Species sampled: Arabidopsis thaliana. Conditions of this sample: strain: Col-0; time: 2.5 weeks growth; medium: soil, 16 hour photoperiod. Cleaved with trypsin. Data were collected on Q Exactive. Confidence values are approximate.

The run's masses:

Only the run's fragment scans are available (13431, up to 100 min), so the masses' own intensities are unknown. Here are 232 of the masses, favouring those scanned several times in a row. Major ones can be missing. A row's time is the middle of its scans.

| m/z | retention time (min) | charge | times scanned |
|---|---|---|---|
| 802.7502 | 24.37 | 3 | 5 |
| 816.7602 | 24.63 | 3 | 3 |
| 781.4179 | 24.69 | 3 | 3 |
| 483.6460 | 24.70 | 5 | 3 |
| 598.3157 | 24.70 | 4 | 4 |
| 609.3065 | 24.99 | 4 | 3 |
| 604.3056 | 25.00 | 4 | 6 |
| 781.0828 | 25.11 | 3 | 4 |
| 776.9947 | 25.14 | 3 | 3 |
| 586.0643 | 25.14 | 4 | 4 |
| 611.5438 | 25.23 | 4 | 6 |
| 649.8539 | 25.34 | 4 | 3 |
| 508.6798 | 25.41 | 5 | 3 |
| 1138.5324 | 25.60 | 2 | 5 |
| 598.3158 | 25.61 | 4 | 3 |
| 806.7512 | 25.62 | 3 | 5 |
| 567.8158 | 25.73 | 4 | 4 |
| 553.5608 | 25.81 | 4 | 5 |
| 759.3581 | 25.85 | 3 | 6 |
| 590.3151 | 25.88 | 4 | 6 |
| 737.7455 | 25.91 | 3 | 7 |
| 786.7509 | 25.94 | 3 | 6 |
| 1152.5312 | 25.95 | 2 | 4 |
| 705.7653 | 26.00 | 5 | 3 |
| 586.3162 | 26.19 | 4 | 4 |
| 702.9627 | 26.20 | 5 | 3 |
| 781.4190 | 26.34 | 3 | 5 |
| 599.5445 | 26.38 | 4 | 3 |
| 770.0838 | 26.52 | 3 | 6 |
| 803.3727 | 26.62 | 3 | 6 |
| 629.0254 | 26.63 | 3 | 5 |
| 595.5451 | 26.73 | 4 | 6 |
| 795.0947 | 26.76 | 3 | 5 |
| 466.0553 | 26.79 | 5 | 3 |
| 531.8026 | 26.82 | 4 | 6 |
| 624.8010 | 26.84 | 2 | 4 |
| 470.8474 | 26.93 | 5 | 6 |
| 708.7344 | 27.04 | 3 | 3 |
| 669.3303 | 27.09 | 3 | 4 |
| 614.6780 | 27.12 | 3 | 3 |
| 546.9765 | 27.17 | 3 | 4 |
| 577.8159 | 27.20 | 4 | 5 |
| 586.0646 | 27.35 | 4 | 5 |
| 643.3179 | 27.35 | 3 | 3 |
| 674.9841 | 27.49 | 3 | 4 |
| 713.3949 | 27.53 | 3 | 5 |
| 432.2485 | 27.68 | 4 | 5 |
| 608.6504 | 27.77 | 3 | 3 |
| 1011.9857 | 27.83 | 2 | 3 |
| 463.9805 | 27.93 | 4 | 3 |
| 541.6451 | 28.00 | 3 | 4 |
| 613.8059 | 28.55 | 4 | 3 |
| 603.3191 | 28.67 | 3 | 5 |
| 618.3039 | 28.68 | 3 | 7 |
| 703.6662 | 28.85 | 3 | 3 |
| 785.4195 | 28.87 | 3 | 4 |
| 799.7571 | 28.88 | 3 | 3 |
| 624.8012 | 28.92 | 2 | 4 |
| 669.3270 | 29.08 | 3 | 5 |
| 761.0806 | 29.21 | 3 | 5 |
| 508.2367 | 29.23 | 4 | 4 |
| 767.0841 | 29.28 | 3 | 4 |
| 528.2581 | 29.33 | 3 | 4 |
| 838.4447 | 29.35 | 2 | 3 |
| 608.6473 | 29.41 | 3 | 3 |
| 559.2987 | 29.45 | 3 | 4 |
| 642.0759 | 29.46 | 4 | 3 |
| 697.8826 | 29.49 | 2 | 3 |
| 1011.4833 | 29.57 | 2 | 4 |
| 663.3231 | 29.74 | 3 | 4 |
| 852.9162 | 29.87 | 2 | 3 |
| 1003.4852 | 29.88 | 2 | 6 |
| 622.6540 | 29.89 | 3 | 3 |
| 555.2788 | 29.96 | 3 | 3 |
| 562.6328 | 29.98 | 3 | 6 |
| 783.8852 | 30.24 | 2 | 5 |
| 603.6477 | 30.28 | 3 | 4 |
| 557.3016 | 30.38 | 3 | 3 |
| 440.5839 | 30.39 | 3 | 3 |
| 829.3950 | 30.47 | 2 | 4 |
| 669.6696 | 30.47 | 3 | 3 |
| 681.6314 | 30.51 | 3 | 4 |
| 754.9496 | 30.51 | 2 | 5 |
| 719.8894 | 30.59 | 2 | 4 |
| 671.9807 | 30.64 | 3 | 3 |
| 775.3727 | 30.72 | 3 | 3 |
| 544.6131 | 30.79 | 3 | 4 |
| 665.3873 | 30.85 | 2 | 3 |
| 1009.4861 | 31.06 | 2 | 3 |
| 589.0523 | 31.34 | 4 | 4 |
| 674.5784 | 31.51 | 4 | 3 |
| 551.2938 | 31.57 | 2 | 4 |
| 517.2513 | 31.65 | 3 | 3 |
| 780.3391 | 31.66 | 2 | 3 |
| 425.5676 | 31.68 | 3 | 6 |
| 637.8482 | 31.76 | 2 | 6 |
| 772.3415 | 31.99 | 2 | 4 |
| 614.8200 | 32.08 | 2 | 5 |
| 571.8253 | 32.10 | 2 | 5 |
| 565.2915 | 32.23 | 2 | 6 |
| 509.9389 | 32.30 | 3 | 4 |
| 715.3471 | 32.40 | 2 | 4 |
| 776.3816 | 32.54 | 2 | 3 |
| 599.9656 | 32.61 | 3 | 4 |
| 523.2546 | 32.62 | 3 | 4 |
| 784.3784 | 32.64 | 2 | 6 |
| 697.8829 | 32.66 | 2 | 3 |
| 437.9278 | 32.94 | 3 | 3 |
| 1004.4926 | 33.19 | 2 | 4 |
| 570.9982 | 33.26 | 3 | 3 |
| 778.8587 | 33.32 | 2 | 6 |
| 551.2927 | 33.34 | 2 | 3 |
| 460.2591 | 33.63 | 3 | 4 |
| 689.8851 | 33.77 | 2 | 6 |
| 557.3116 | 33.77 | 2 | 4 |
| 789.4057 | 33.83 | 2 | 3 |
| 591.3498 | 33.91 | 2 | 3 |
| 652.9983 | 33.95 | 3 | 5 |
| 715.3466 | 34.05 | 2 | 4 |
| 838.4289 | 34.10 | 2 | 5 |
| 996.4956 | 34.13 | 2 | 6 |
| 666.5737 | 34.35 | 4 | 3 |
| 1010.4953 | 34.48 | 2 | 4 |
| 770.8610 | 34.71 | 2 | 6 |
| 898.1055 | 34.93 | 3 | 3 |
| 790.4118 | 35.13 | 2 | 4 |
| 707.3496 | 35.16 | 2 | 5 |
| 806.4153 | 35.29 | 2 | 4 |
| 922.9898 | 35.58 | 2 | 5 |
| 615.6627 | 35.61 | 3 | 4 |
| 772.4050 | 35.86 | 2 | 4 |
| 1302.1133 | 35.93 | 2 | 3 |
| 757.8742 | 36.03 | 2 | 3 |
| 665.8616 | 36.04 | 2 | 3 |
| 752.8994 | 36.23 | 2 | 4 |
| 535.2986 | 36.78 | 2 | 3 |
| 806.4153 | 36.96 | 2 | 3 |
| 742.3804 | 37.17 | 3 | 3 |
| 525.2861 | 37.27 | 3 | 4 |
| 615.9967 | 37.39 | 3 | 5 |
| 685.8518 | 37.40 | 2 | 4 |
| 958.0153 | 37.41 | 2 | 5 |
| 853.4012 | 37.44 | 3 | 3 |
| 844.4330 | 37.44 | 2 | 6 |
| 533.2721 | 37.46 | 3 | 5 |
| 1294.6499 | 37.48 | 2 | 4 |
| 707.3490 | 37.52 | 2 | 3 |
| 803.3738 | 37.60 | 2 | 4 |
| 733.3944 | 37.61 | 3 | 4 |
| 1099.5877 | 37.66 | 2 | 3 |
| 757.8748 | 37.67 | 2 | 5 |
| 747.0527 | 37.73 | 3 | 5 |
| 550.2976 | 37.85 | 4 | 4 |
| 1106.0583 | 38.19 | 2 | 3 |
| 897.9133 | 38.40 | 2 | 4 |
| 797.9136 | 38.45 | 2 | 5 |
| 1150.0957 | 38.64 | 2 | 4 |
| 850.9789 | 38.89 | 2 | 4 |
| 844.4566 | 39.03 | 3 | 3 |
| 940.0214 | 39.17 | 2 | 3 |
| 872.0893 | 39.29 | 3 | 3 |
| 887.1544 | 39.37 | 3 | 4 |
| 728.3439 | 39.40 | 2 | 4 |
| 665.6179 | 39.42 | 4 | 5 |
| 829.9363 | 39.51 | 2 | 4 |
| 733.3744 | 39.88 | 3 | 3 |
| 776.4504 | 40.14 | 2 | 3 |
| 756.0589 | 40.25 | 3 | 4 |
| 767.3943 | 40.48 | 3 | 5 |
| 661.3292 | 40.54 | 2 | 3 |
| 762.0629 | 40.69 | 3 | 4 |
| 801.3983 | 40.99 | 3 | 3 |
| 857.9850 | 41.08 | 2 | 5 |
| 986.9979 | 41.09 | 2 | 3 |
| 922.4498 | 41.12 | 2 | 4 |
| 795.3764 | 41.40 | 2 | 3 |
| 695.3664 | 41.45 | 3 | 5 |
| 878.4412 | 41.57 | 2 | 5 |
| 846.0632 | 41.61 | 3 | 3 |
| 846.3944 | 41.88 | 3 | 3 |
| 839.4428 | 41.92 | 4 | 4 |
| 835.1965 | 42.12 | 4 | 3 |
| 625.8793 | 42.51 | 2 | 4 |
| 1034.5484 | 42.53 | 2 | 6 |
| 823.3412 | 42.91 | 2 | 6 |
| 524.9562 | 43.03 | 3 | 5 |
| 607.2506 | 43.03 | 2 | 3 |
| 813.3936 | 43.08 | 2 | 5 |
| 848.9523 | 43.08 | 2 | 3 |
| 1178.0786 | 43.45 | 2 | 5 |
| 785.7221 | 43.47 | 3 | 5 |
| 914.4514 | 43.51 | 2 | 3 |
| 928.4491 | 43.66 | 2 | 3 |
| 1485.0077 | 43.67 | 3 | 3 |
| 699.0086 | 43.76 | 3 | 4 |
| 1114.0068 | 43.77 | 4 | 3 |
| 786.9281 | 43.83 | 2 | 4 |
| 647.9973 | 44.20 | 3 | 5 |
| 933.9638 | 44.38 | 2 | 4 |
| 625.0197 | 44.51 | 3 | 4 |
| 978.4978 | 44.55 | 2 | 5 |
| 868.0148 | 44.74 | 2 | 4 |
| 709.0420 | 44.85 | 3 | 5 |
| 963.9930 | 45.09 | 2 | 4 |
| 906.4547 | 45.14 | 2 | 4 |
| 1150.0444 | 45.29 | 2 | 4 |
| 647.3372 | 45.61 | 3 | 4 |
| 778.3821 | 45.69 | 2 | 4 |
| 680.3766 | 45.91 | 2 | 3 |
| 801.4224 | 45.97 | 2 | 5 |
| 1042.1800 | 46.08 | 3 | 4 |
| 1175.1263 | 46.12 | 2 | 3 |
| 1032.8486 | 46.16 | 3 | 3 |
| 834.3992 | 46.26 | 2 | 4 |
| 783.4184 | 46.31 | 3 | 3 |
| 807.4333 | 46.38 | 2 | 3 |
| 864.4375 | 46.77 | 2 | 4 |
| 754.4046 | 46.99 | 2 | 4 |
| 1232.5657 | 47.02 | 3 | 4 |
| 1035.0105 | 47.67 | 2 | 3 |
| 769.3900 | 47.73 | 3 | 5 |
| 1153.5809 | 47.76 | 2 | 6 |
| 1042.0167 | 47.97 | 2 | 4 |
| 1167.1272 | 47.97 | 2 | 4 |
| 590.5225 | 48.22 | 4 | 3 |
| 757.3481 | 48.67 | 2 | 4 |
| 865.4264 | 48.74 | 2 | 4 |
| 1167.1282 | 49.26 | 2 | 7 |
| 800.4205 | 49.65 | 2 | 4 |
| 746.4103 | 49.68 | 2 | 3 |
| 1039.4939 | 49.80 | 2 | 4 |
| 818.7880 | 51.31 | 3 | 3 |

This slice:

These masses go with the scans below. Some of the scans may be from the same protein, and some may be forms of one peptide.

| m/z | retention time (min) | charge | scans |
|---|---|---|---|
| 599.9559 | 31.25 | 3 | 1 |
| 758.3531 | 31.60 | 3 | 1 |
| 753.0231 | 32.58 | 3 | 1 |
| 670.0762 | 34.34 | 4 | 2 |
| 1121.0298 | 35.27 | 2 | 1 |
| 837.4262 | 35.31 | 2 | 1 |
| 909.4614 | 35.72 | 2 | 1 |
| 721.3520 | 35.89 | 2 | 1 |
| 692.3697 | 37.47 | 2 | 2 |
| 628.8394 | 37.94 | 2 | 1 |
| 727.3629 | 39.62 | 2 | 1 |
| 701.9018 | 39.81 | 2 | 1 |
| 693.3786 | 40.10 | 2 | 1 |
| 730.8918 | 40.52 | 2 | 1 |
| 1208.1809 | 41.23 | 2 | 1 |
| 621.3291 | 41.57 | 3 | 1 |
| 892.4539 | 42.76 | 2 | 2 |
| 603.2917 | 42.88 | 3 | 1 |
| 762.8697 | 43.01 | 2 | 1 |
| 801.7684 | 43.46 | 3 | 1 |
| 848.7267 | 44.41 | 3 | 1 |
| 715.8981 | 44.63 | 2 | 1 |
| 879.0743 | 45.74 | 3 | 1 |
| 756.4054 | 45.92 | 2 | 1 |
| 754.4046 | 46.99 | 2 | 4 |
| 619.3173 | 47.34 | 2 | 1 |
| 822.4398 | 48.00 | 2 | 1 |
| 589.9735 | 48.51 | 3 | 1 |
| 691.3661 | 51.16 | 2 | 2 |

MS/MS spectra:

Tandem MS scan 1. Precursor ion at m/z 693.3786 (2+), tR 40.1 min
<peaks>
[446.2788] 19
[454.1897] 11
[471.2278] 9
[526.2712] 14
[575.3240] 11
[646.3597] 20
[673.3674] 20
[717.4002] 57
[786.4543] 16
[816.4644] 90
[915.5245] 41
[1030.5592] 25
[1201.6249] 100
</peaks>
Proposed sequence: ALGNDVVAAEWLK (very high)
Identified fragments: {"y3": 446.2788, "b5-NH3": 454.1897, "b5": 471.2278, "y4": 575.3240, "y5": 646.3597, "y6": 717.4002, "y7": 816.4644, "y8": 915.5245, "y9": 1030.5592, "y11": 1201.6249}

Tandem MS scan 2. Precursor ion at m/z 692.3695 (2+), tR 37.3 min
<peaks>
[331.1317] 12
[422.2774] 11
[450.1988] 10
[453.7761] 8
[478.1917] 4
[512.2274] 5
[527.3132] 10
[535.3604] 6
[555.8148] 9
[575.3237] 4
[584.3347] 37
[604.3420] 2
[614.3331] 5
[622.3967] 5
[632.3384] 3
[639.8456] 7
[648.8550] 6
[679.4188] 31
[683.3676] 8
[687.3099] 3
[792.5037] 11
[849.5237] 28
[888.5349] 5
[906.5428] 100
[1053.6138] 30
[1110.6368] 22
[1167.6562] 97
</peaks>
Proposed sequence: SEGGFGGLGSLFKK (very high)
Identified fragments: {"y3": 422.2774, "a5": 450.1988, "y9^2": 453.7761, "b5": 478.1917, "y10^2": 527.3132, "y4": 535.3604, "y11^2": 555.8148, "y12-H2O^2": 575.3237, "y12^2": 584.3347, "y5": 622.3967, "y13-H2O^2": 639.8456, "y13^2": 648.8550, "y6": 679.4188, "p-H2O^2": 683.3676, "b8-H2O": 687.3099, "y7": 792.5037, "y8": 849.5237, "y9-H2O": 888.5349, "y9": 906.5428, "y10": 1053.6138, "y11": 1110.6368, "y12": 1167.6562}

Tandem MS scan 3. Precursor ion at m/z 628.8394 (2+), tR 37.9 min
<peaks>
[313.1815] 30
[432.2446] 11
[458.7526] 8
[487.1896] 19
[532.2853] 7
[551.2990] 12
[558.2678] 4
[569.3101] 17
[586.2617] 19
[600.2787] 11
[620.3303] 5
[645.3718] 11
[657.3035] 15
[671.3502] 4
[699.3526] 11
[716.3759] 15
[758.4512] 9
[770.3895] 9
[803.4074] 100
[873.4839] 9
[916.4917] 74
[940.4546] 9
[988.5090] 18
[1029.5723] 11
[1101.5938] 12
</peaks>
Proposed sequence: [+42.0106]-ANLISFHDVAK (very high)
Identified fragments: {"y4": 432.2446, "y8^2": 458.7526, "y5-H2O": 551.2990, "y5": 569.3101, "p-NH3^2": 620.3303, "b6-NH3": 671.3502, "y6-NH3": 699.3526, "y6": 716.3759, "y7": 803.4074, "y8": 916.4917, "b8": 940.4546, "y9": 1029.5723}

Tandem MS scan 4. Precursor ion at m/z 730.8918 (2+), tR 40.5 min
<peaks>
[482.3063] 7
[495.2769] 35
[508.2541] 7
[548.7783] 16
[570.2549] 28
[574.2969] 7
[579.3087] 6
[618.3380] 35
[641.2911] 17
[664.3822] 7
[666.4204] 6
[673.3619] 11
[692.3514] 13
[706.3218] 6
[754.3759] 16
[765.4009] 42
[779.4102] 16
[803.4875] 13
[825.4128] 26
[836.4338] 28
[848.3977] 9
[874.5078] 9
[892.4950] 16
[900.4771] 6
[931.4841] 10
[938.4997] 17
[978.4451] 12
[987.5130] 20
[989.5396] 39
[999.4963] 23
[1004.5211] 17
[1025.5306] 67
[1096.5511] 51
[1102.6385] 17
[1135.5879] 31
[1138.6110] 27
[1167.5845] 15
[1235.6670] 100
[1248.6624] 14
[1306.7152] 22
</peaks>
Proposed sequence: GPAPLSLALAHADID (very high)
Identified fragments: {"y5": 570.2549, "y12^2": 618.3380, "y6": 641.2911, "y7": 754.3759, "y8": 825.4128, "y9": 938.4997, "y10": 1025.5306, "y11": 1138.6110, "y12": 1235.6670, "y13": 1306.7152}

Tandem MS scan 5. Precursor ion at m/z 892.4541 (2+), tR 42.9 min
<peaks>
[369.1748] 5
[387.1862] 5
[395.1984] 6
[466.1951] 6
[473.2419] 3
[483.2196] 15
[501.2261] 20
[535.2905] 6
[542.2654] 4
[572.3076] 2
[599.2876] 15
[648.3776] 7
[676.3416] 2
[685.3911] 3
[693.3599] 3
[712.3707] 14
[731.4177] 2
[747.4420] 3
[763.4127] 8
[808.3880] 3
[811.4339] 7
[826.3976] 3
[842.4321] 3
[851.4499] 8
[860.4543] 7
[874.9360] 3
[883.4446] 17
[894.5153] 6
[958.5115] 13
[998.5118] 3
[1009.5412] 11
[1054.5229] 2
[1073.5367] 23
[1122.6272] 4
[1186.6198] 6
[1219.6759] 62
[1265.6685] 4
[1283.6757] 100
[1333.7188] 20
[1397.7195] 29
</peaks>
Proposed sequence: EEKNPIDFVLGFM[+15.9949]TK (very high)
Identified fragments: {"b3-H2O": 369.1748, "b3": 387.1862, "y3": 395.1984, "internal PIDF": 473.2419, "b4-H2O": 483.2196, "b4": 501.2261, "y5-CH4SO": 535.2905, "y4": 542.2654, "internal PIDFV": 572.3076, "y5": 599.2876, "y6-CH4SO": 648.3776, "internal PIDFVL": 685.3911, "b6-H2O": 693.3599, "y6": 712.3707, "y7-CH4SO": 747.4420, "y13^2": 763.4127, "b7-H2O": 808.3880, "y7": 811.4339, "b7": 826.3976, "p-CH4SO^2": 860.4543, "p-H2O^2": 883.4446, "y8-CH4SO": 894.5153, "y8": 958.5115, "y9-CH4SO": 1009.5412, "b9-H2O": 1054.5229, "y9": 1073.5367, "y10-CH4SO": 1122.6272, "y10": 1186.6198, "y11-CH4SO": 1219.6759, "y11-H2O": 1265.6685, "y11": 1283.6757, "y12-CH4SO": 1333.7188, "y12": 1397.7195}

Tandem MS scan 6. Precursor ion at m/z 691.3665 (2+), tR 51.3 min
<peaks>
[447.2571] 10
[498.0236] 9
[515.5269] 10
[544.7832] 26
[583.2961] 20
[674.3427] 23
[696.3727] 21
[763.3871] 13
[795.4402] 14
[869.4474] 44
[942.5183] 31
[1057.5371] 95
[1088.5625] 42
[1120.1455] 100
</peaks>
Proposed sequence: NPIDFVLGFMTK (high)
Identified fragments: {"y5": 583.2961, "y6": 696.3727, "y7": 795.4402, "y8": 942.5183, "y9": 1057.5371}

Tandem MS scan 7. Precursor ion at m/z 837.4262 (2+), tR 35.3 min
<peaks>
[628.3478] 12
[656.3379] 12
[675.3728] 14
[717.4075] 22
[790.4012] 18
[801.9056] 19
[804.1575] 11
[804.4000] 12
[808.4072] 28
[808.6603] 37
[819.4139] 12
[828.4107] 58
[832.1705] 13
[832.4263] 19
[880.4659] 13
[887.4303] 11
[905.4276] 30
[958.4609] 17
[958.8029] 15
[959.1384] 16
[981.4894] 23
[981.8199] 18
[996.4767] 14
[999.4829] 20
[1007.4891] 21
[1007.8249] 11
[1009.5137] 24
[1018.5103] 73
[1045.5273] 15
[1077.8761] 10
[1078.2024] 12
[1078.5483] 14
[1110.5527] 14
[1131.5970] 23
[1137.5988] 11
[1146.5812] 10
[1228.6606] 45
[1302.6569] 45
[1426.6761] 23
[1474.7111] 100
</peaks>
Proposed sequence: AKGDGNILDDLNEATK (very high)
Identified fragments: {"a7": 628.3478, "b7": 656.3379, "y6": 675.3728, "y7": 790.4012, "y15^2": 801.9056, "p-H2O^2": 828.4107, "y8": 905.4276, "b10": 999.4829, "y9": 1018.5103, "y10": 1131.5970, "y12": 1302.6569, "b14": 1426.6761, "y14": 1474.7111}

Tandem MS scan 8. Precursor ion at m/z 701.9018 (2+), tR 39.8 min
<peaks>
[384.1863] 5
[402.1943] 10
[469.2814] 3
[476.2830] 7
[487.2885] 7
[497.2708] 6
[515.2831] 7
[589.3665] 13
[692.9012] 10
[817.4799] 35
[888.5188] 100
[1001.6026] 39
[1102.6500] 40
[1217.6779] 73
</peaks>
Proposed sequence: GKDTIADIITSIR (very high)
Identified fragments: {"b4-H2O": 384.1863, "y4": 476.2830, "a5": 487.2885, "b5-H2O": 497.2708, "b5": 515.2831, "y5": 589.3665, "p-H2O^2": 692.9012, "y7": 817.4799, "y8": 888.5188, "y9": 1001.6026, "y10": 1102.6500, "y11": 1217.6779}

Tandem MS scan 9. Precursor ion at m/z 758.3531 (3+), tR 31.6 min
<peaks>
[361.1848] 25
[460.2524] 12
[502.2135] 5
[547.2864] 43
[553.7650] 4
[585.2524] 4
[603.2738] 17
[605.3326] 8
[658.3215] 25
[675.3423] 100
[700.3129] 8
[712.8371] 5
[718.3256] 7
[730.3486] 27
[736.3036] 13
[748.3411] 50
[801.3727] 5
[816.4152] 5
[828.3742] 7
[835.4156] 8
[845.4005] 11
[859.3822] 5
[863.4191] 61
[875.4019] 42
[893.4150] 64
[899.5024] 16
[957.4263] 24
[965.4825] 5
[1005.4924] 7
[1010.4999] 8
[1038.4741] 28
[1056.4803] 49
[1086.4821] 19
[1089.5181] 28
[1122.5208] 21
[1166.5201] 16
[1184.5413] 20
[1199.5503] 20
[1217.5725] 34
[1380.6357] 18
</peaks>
Proposed sequence: FITKDEEPEQYW[+31.9898]QSVGER (high)
Identified fragments: {"y3": 361.1848, "y4": 460.2524, "internal KDEE": 502.2135, "y5": 547.2864, "b5": 605.3326, "y6-NH3": 658.3215, "y6": 675.3423, "b7-H2O": 845.4005, "b7": 863.4191, "y7-H2O": 875.4019, "y7": 893.4150, "y8-H2O": 1038.4741, "y8": 1056.4803, "b9": 1089.5181, "y9-H2O": 1166.5201, "y9": 1184.5413, "b10": 1217.5725, "b11": 1380.6357}

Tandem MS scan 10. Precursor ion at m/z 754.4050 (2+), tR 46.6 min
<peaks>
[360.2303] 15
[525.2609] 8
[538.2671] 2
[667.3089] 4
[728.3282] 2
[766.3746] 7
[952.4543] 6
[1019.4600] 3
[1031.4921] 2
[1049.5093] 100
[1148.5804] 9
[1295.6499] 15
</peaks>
Proposed sequence: VLFVPWVETDFR (very high)
Identified fragments: {"b3": 360.2303, "y8^2": 525.2609, "y4": 538.2671, "y5": 667.3089, "internal PWVETD": 728.3282, "y6": 766.3746, "y7": 952.4543, "y8-H2O": 1031.4921, "y8": 1049.5093, "y9": 1148.5804, "y10": 1295.6499}

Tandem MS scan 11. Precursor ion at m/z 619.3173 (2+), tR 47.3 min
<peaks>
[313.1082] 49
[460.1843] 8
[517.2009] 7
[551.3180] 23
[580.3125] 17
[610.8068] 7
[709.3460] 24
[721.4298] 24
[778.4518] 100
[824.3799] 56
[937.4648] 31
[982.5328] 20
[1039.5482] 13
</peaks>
Proposed sequence: S[-18.0106]EGGFGGLGSLFK (moderate) / SE[-18.0106]GGFGGLGSLFK (very low)
The peaks do not settle the modification site.
Identified fragments (first sequence): {"b4": 313.1082, "b5": 460.1843, "b6": 517.2009, "y5": 551.3180, "p-NH3^2": 610.8068, "y7": 721.4298, "y8": 778.4518, "y10": 982.5328, "y11": 1039.5482}

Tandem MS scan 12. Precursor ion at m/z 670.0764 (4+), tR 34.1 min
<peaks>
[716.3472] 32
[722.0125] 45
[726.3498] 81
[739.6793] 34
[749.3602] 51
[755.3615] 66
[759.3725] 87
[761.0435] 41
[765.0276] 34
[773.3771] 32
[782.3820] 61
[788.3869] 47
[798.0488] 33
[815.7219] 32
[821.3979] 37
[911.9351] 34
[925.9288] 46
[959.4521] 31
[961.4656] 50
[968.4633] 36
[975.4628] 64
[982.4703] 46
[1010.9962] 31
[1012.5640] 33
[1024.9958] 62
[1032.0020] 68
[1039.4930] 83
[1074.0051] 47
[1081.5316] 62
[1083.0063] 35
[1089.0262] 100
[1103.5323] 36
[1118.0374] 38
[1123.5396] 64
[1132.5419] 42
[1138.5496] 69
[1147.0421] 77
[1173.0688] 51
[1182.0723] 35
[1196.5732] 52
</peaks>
Proposed sequence: unidentified

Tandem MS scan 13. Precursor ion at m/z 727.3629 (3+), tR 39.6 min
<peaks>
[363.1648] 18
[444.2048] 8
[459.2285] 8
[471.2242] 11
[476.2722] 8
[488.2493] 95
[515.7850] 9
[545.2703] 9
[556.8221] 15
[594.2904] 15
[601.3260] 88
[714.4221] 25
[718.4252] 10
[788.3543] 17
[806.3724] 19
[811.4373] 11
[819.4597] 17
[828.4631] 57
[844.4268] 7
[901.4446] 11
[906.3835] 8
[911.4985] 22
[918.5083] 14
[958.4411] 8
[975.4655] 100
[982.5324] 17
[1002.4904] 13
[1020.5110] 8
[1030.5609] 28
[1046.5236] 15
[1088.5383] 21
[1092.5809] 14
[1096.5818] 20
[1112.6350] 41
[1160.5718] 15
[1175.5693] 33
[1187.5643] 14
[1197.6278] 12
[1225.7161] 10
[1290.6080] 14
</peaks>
Proposed sequence: QAYLSQDLTNAM[+15.9949]NILPESR (high)
Identified fragments: {"b3": 363.1648, "b4-NH3": 459.2285, "y4-NH3": 471.2242, "y4": 488.2493, "b5-H2O": 545.2703, "y5": 601.3260, "y6": 714.4221, "b7-H2O": 788.3543, "b7": 806.3724, "y7-NH3": 811.4373, "y7": 828.4631, "b8-H2O": 901.4446, "y8-CH4SO": 911.4985, "y9-CH4SO": 982.5324, "b9-H2O": 1002.4904, "b9": 1020.5110, "y9": 1046.5236, "y10-CH4SO": 1096.5818, "y10": 1160.5718, "b11-H2O": 1187.5643, "y11-CH4SO": 1197.6278}

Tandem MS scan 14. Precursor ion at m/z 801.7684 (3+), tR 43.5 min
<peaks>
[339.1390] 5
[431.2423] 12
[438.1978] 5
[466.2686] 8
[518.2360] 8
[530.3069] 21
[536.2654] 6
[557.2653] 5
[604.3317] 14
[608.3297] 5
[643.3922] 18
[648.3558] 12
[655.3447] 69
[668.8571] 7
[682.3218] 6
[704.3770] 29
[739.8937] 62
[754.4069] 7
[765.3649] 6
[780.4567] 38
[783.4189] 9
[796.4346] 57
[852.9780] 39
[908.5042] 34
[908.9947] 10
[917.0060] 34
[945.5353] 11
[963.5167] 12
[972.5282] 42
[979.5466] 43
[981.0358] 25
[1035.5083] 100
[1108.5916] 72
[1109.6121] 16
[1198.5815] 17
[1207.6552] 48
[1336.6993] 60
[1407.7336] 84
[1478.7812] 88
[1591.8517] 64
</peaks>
Proposed sequence: GQGSIQQLLAAEVEAQHIVNAAR (very high)
Identified fragments: {"y4": 431.2423, "y5": 530.3069, "y11^2": 604.3317, "y6": 643.3922, "y12^2": 668.8571, "b7-NH3": 682.3218, "y13^2": 704.3770, "y14^2": 739.8937, "y7": 780.4567, "y15^2": 796.4346, "y16^2": 852.9780, "y8": 908.5042, "y17^2": 917.0060, "y18-NH3^2": 972.5282, "y9": 979.5466, "y18^2": 981.0358, "y10": 1108.5916, "y21^2": 1109.6121, "y11": 1207.6552, "y12": 1336.6993, "y13": 1407.7336, "y14": 1478.7812, "y15": 1591.8517}

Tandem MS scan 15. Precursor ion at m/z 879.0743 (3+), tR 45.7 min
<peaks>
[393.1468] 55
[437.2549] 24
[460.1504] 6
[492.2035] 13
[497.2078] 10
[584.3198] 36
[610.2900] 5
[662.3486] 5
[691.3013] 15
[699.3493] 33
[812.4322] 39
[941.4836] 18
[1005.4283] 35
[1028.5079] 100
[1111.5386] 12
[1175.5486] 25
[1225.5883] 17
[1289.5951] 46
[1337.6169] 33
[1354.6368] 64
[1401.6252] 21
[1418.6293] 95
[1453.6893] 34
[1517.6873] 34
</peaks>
Proposed sequence: NDYVQAANELVENM[+15.9949]SELDFYVR (very high)
Identified fragments: {"b3": 393.1468, "y3": 437.2549, "b4": 492.2035, "y4": 584.3198, "b6": 691.3013, "y5": 699.3493, "y6": 812.4322, "y7": 941.4836, "b9": 1005.4283, "y8": 1028.5079, "y9-CH4SO": 1111.5386, "y9": 1175.5486, "y10-CH4SO": 1225.5883, "y10": 1289.5951, "y11-CH4SO": 1354.6368, "y11-NH3": 1401.6252, "y11": 1418.6293, "y12": 1517.6873}

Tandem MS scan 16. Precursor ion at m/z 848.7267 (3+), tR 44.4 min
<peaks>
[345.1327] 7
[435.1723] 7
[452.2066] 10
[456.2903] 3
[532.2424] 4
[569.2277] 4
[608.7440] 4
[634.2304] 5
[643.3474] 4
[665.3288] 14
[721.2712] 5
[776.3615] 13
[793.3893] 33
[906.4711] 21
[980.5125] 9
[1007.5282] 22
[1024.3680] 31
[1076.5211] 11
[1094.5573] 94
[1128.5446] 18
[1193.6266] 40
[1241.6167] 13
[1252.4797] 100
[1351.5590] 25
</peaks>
Proposed sequence: ASGESSDSSTDLDVVSTIQNVW[+3.9949]DK (very low)
Identified fragments: {"y3": 452.2066, "b7": 634.2304, "y5": 665.3288, "b8": 721.2712, "y6-NH3": 776.3615, "y6": 793.3893, "y7": 906.4711, "y8": 1007.5282, "b11": 1024.3680, "y9-H2O": 1076.5211, "y9": 1094.5573, "y10": 1193.6266, "b13": 1252.4797, "b14": 1351.5590}

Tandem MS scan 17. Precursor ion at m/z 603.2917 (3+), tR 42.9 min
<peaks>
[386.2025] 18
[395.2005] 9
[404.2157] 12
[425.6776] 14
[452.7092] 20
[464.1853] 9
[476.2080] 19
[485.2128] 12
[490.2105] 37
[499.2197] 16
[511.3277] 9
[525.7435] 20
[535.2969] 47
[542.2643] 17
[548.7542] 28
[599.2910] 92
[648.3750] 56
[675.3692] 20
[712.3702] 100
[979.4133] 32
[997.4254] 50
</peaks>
Proposed sequence: EEKNPIDFVLGFM[+15.9949]TK with an aluminium ion in place of three protons (+23.958 Da) (unlocalised) (low)
Identified fragments: {"y3": 395.2005, "b7^2": 425.6776, "b8-H2O^2": 490.2105, "b8^2": 499.2197, "y4": 542.2643, "b9^2": 548.7542, "y5": 599.2910, "y6-CH4SO": 648.3750, "y6": 712.3702, "b8-H2O": 979.4133, "b8": 997.4254}

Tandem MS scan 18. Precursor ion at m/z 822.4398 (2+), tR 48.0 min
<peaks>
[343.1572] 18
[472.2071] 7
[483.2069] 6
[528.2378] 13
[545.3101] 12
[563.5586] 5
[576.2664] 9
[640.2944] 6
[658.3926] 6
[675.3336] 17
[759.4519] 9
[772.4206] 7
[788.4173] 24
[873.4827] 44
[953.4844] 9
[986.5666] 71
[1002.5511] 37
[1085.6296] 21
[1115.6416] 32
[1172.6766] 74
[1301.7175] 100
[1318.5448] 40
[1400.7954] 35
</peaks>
Proposed sequence: DQVESVINTIIEGAR (very high)
Identified fragments: {"b3": 343.1572, "b4": 472.2071, "y5": 545.3101, "b6-H2O": 640.2944, "y6": 658.3926, "y7": 759.4519, "y8": 873.4827, "y9": 986.5666, "y10": 1085.6296, "y11": 1172.6766, "y12": 1301.7175, "y13": 1400.7954}
Looks chimeric with: IGNNEITILVNDAEK, charge 2, m/z 821.94; its peaks: y5 576.2664, y6 675.3336, y7 788.4173, y9 1002.5511, y10 1115.6416

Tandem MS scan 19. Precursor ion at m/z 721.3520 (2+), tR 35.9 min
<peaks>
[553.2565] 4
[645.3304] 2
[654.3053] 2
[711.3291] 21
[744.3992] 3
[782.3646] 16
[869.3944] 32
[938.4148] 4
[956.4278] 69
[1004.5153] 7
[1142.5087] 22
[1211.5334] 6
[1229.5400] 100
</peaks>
Proposed sequence: VISWSSAGTC[+57.0215]GFR[+14.0157] (high)
Identified fragments: {"y4": 553.2565, "y5": 654.3053, "y6": 711.3291, "y7": 782.3646, "y8": 869.3944, "y9-H2O": 938.4148, "y9": 956.4278, "y10": 1142.5087, "y11-H2O": 1211.5334, "y11": 1229.5400}

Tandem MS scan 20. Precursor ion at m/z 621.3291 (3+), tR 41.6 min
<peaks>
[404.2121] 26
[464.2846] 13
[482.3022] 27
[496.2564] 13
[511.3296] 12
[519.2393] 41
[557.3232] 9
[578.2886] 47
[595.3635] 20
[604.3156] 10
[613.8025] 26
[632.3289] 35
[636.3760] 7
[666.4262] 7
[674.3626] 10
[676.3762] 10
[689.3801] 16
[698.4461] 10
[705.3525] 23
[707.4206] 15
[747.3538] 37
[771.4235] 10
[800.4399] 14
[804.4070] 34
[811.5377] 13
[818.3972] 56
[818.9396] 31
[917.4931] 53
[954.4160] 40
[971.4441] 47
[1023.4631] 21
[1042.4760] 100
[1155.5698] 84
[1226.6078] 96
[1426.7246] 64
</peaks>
Against scan 4, this peptide measures about 401.20 Da heavier. Shifted by that mass: scan 4's y5 to 971.4441 (y9 here), y6 to 1042.4760 (y10 here), y7 to 1155.5698 (y11 here), y8 to 1226.6078 (y12 here), y10 to 1426.7246 (y14 here).
Proposed sequence: GPAPLSLALAH[+15.9949]ADIDEAGK (high)
Identified fragments: {"y4": 404.2121, "internal PLSLA": 482.3022, "y5": 519.2393, "y11^2": 578.2886, "y12^2": 613.8025, "y6": 632.3289, "b7": 636.3760, "y14-NH3^2": 705.3525, "b8": 707.4206, "y7": 747.3538, "y8": 818.3972, "y16^2": 818.9396, "y9-NH3": 954.4160, "y9": 971.4441, "y10": 1042.4760, "y11": 1155.5698, "y12": 1226.6078, "y14": 1426.7246}

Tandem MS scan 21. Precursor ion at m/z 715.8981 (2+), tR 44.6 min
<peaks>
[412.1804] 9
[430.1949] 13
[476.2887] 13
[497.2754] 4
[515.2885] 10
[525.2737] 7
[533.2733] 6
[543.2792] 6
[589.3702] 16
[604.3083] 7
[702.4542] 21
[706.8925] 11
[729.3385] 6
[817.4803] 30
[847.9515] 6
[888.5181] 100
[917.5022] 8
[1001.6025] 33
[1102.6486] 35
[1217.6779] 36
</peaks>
Compared with scan 8, this peptide measures about 27.99 Da heavier. Shared peaks include scan 8's y4, y5, y7, y8, y9, y10 and y11. Moved by the same mass: scan 8's b5 to 543.2792.
Proposed sequence: [+27.9949]-GKDTIADIITSIR (low) / GK[+27.9949]DTIADIITSIR (very low)
The peaks do not settle the modification site.
Identified fragments (first sequence): {"b4-H2O": 412.1804, "b4": 430.1949, "y4": 476.2887, "b5-H2O": 525.2737, "b5": 543.2792, "y5": 589.3702, "y6": 702.4542, "p-H2O^2": 706.8925, "b7": 729.3385, "y7": 817.4803, "y8": 888.5181, "y9": 1001.6025, "y10": 1102.6486, "y11": 1217.6779}

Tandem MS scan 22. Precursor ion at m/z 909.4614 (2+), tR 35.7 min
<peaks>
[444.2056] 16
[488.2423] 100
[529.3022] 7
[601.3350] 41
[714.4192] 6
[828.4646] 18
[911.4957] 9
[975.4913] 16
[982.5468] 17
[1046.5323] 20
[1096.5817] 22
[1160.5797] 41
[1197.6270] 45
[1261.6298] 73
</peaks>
Compared with scan 13, this peptide measures about 362.16 Da lighter. Shared peaks include that scan's y4, y5, y6, y7, y9 and y10. Moved by the same mass: that scan's b7 to 444.2056 (b4 here).
Proposed sequence: LSQDLTNAM[+15.9949]NILPESR (very high)
Identified fragments: {"b4": 444.2056, "y4": 488.2423, "y5": 601.3350, "y6": 714.4192, "y7": 828.4646, "y8-CH4SO": 911.4957, "y8": 975.4913, "y9": 1046.5323, "y10-CH4SO": 1096.5817, "y10": 1160.5797, "y11-CH4SO": 1197.6270, "y11": 1261.6298}

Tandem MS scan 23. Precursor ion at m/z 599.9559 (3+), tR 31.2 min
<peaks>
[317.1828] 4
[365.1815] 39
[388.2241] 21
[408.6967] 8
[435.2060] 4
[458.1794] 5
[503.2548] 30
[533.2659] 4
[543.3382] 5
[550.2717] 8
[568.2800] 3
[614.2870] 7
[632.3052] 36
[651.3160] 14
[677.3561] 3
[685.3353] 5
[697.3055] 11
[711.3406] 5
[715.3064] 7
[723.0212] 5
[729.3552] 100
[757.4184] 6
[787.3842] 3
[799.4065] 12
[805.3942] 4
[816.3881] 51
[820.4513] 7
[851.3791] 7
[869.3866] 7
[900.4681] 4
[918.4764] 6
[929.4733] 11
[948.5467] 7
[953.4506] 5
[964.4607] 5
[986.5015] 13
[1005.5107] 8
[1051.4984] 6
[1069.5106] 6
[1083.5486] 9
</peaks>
Proposed sequence: EKYFM[+15.9949]PGLSPEDAAAR (very high)
Identified fragments: {"y7^2": 365.1815, "y4": 388.2241, "y8^2": 408.6967, "internal YFM[+15.9949]": 458.1794, "y5": 503.2548, "y11-H2O^2": 533.2659, "b4-H2O": 550.2717, "b4": 568.2800, "y6-H2O": 614.2870, "y6": 632.3052, "b5-CH4SO": 651.3160, "b5-H2O": 697.3055, "y7-H2O": 711.3406, "b5": 715.3064, "y7": 729.3552, "b7-CH4SO": 805.3942, "y8": 816.3881, "b7-H2O": 851.3791, "b7": 869.3866, "b8-CH4SO": 918.4764, "y9": 929.4733, "b8-H2O": 964.4607, "y10": 986.5015, "b9-CH4SO": 1005.5107, "b9-H2O": 1051.4984, "b9": 1069.5106, "y11": 1083.5486}

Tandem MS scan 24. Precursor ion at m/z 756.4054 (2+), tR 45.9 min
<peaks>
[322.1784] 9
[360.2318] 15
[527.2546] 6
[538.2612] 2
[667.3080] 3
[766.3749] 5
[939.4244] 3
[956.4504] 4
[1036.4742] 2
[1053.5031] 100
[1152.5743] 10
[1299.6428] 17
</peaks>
Relative to scan 10, this peptide measures about 4.00 Da heavier. Shared peaks include scan 10's b3, y4, y5 and y6. Moved by the same mass, divided by the ion's charge: scan 10's y7 to 956.4504, y8 to 1053.5031, y8^2 to 527.2546, y9 to 1152.5743, y10 to 1299.6428.
Proposed sequence: VLFVPW[+3.9949]VETDFR (high)
Identified fragments: {"b3": 360.2318, "y8^2": 527.2546, "y4": 538.2612, "y5": 667.3080, "y6": 766.3749, "y7-NH3": 939.4244, "y7": 956.4504, "y8-NH3": 1036.4742, "y8": 1053.5031, "y9": 1152.5743, "y10": 1299.6428}

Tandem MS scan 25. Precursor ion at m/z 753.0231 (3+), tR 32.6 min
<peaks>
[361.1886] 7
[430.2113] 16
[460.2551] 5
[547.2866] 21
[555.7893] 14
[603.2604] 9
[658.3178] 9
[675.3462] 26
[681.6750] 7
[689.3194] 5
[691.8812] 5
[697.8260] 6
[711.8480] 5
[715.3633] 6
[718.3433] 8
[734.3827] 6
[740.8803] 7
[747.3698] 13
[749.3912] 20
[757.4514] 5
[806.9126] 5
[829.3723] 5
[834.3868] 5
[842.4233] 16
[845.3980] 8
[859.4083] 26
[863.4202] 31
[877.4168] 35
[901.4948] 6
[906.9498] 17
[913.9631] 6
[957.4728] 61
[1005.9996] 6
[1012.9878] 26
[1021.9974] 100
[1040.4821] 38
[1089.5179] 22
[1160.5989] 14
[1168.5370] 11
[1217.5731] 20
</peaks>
Compared with scan 9, the neutral mass is about 15.99 Da lighter. Shared peaks include scan 9's b7, b9, b10, y3, y4, y5 and y6. Moved by the same mass: scan 9's y7 to 877.4168, y8 to 1040.4821, y9 to 1168.5370.
Proposed sequence: FITKDEEPEQYW[+15.9949]QSVGER (high)
Identified fragments: {"y3": 361.1886, "y7-H2O^2": 430.2113, "y4": 460.2551, "y5": 547.2866, "y6-NH3": 658.3178, "y6": 675.3462, "y11-NH3^2": 689.3194, "y11^2": 697.8260, "b6": 734.3827, "b7-H2O": 845.3980, "y7-H2O": 859.4083, "b7": 863.4202, "y7": 877.4168, "y8": 1040.4821, "b9": 1089.5179, "y9": 1168.5370, "b10": 1217.5731}

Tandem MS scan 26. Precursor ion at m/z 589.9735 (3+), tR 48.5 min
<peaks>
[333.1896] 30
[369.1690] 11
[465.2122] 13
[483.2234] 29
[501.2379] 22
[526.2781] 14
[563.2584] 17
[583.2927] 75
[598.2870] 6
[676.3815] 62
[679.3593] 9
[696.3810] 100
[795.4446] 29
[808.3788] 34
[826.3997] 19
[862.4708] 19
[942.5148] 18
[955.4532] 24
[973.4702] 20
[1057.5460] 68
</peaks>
Compared with scan 5, the neutral mass is about 15.99 Da lighter. Recurring here: that scan's b4 and b7. Moved by the same mass: scan 5's y4 to 526.2781, y5 to 583.2927, y6 to 696.3810, y7 to 795.4446, y8 to 942.5148.
Proposed sequence: EEKNPIDFVLGFMTK (very high)
Identified fragments: {"b4-H2O": 483.2234, "b4": 501.2379, "y4": 526.2781, "y5": 583.2927, "b5": 598.2870, "y6-NH3": 679.3593, "y6": 696.3810, "y7": 795.4446, "b7-H2O": 808.3788, "b7": 826.3997, "y8": 942.5148, "b8-H2O": 955.4532, "b8": 973.4702, "y9": 1057.5460}

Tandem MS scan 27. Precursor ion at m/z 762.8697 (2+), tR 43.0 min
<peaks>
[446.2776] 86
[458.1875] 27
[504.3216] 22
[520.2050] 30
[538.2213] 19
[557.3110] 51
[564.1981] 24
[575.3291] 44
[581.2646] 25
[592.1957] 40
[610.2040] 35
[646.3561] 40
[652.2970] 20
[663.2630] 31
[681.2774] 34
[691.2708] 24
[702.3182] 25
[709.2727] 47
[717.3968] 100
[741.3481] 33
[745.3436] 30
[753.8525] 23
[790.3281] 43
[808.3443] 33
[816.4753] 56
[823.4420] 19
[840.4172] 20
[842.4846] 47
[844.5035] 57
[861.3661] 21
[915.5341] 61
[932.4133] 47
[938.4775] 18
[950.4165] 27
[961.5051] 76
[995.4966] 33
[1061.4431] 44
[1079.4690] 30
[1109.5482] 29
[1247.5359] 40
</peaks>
Proposed sequence: DALGNDVVAAEWLK plus an aluminium ion in place of three protons (+23.958 Da), site not determined (low)
Identified fragments: {"y3": 446.2776, "y4-H2O": 557.3110, "y4": 575.3291, "b6-H2O": 592.1957, "b6": 610.2040, "y5": 646.3561, "a7": 681.2774, "b7-H2O": 691.2708, "b7": 709.2727, "y6": 717.3968, "p-H2O^2": 753.8525, "b8-H2O": 790.3281, "b8": 808.3443, "y7": 816.4753, "b9-H2O": 861.3661, "y8": 915.5341, "b10-H2O": 932.4133, "b10": 950.4165, "b11-H2O": 1061.4431, "b11": 1079.4690, "b12-H2O": 1247.5359}

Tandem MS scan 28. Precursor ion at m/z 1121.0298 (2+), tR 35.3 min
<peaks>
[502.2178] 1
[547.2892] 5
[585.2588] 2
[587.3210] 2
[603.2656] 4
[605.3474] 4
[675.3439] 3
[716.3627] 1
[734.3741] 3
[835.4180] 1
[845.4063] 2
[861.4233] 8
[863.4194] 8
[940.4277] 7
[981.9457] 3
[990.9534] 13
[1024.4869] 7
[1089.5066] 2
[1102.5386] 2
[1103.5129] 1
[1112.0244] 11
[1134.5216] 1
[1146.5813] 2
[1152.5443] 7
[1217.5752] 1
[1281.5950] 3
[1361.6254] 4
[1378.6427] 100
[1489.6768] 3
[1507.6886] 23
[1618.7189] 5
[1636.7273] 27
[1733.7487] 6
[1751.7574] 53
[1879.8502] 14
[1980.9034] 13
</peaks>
Against scan 25, this peptide measures about 16.00 Da lighter. Shared peaks include that scan's b6, b7, b9, b10, y5 and y6. Shifted by that mass: that scan's y7 to 861.4233, y8 to 1024.4869, y9 to 1152.5443.
Proposed sequence: FITKDEEPEQYWQSVGER (very high)
Identified fragments: {"internal KDEE": 502.2178, "y5": 547.2892, "b5-H2O": 587.3210, "y6": 675.3439, "b6-H2O": 716.3627, "b6": 734.3741, "a7": 835.4180, "b7-H2O": 845.4063, "y7": 861.4233, "b7": 863.4194, "y15^2": 940.4277, "y16-H2O^2": 981.9457, "y16^2": 990.9534, "y8": 1024.4869, "b9": 1089.5066, "p-H2O^2": 1112.0244, "y9": 1152.5443, "b10": 1217.5752, "y10": 1281.5950, "y11-NH3": 1361.6254, "y11": 1378.6427, "y12-H2O": 1489.6768, "y12": 1507.6886, "y13-H2O": 1618.7189, "y13": 1636.7273, "y14-H2O": 1733.7487, "y14": 1751.7574, "y15": 1879.8502, "y16": 1980.9034}

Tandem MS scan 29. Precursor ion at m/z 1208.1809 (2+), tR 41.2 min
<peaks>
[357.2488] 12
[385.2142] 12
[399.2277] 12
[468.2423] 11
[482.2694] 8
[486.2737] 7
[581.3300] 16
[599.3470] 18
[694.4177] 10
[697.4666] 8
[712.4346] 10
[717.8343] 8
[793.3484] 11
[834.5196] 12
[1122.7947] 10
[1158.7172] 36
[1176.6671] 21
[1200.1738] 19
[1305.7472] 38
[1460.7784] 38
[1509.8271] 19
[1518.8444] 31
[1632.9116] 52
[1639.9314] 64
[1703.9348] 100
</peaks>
Proposed sequence: LLGDVTIANGGVM[+15.9949]PNIHNLLLPK (high)
Identified fragments: {"y3": 357.2488, "internal LGDV": 385.2142, "b4": 399.2277, "b6-H2O": 581.3300, "b6": 599.3470, "b7-H2O": 694.4177, "y6": 697.4666, "b7": 712.4346, "y7": 834.5196, "y10": 1158.7172, "y11": 1305.7472, "y14": 1518.8444, "y15": 1632.9116, "y16": 1703.9348}

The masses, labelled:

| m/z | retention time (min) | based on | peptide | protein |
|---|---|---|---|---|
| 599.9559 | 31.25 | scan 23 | EKYFM[+15.9949]PGLSPEDAAAR | PNSL2 |
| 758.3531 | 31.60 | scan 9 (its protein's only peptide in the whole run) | FITKDEEPEQYW[+31.9898]QSVGER | Expressed protein (Q9SJ31) (rests on one peptide) |
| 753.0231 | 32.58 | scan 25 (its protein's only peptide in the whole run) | FITKDEEPEQYW[+15.9949]QSVGER | Expressed protein (Q9SJ31) (rests on one peptide) |
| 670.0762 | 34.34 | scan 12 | unknown | - |
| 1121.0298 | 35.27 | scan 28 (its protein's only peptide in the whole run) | FITKDEEPEQYWQSVGER | Expressed protein (Q9SJ31) (rests on one peptide) |
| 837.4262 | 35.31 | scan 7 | AKGDGNILDDLNEATK | COR15A |
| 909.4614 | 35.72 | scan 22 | LSQDLTNAM[+15.9949]NILPESR | PNSL2 |
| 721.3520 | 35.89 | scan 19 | VISWSSAGTC[+57.0215]GFR[+14.0157] | rps11 |
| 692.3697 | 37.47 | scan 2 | SEGGFGGLGSLFKK | F13I12.120 |
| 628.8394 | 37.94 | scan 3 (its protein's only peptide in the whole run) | [+42.0106]-ANLISFHDVAK | CYTB5-C (rests on one peptide) |
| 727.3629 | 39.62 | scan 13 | QAYLSQDLTNAM[+15.9949]NILPESR | PNSL2 |
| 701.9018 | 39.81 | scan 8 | GKDTIADIITSIR | rps8 |
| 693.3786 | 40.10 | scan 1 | ALGNDVVAAEWLK | petC |
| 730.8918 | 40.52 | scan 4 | GPAPLSLALAHADID | petC |
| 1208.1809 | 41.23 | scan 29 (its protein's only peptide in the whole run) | LLGDVTIANGGVM[+15.9949]PNIHNLLLPK | RAT5 (or a close relative) (rests on one peptide) |
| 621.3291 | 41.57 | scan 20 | GPAPLSLALAH[+15.9949]ADIDEAGK | petC |
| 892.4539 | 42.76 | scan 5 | EEKNPIDFVLGFM[+15.9949]TK | F13I12.120 |
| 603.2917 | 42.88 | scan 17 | EEKNPIDFVLGFM[+15.9949]TK + an aluminium ion in place of three protons (+23.958 Da) (site open) (only a guess) | F13I12.120, if the peptide is right |
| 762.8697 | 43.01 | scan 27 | DALGNDVVAAEWLK, carrying an aluminium ion in place of three protons (+23.958 Da) at an undetermined site (only a guess) | petC, if the peptide is right |
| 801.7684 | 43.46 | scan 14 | GQGSIQQLLAAEVEAQHIVNAAR | VHA-G1 |
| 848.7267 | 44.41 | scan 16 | ASGESSDSSTDLDVVSTIQNVW[+3.9949]DK (only a guess) | CURT1C, if the peptide is right |
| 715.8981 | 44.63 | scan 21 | [+27.9949]-GKDTIADIITSIR (site uncertain) | rps8 |
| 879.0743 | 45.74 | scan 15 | NDYVQAANELVENM[+15.9949]SELDFYVR | PNSL2 |
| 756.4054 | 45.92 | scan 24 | VLFVPW[+3.9949]VETDFR | petC |
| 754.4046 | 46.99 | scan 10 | VLFVPWVETDFR | petC |
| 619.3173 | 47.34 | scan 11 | S[-18.0106]EGGFGGLGSLFK (site uncertain) | F13I12.120 |
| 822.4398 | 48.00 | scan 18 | DQVESVINTIIEGAR | GLB1 |
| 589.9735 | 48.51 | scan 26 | EEKNPIDFVLGFMTK | F13I12.120 |
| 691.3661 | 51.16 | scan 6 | NPIDFVLGFMTK | F13I12.120 |

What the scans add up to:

- Scans 1, 4, 10, 20 and 24: 4 peptides of Cytochrome b6-f complex iron-sulfur subunit, chloroplastic (petC, Q9ZR03). These scans cover residues 108-120 and 191-221 of its 229 residues. Scan 27 may belong here too.
- Scans 2, 5, 6, 11 and 26: 4 peptides of Thylakoid soluble phosphoprotein (F13I12.120, Q9SD66). These scans cover residues 30-44 and 87-100 of its 100 residues. Scan 17 may belong here too.
- Scans 13, 15, 22 and 23: 4 peptides of Photosynthetic NDH subunit of lumenal location 2, chloroplastic (PNSL2, Q9XI73). These scans cover residues 77-92, 123-141 and 143-164 of its 190 residues.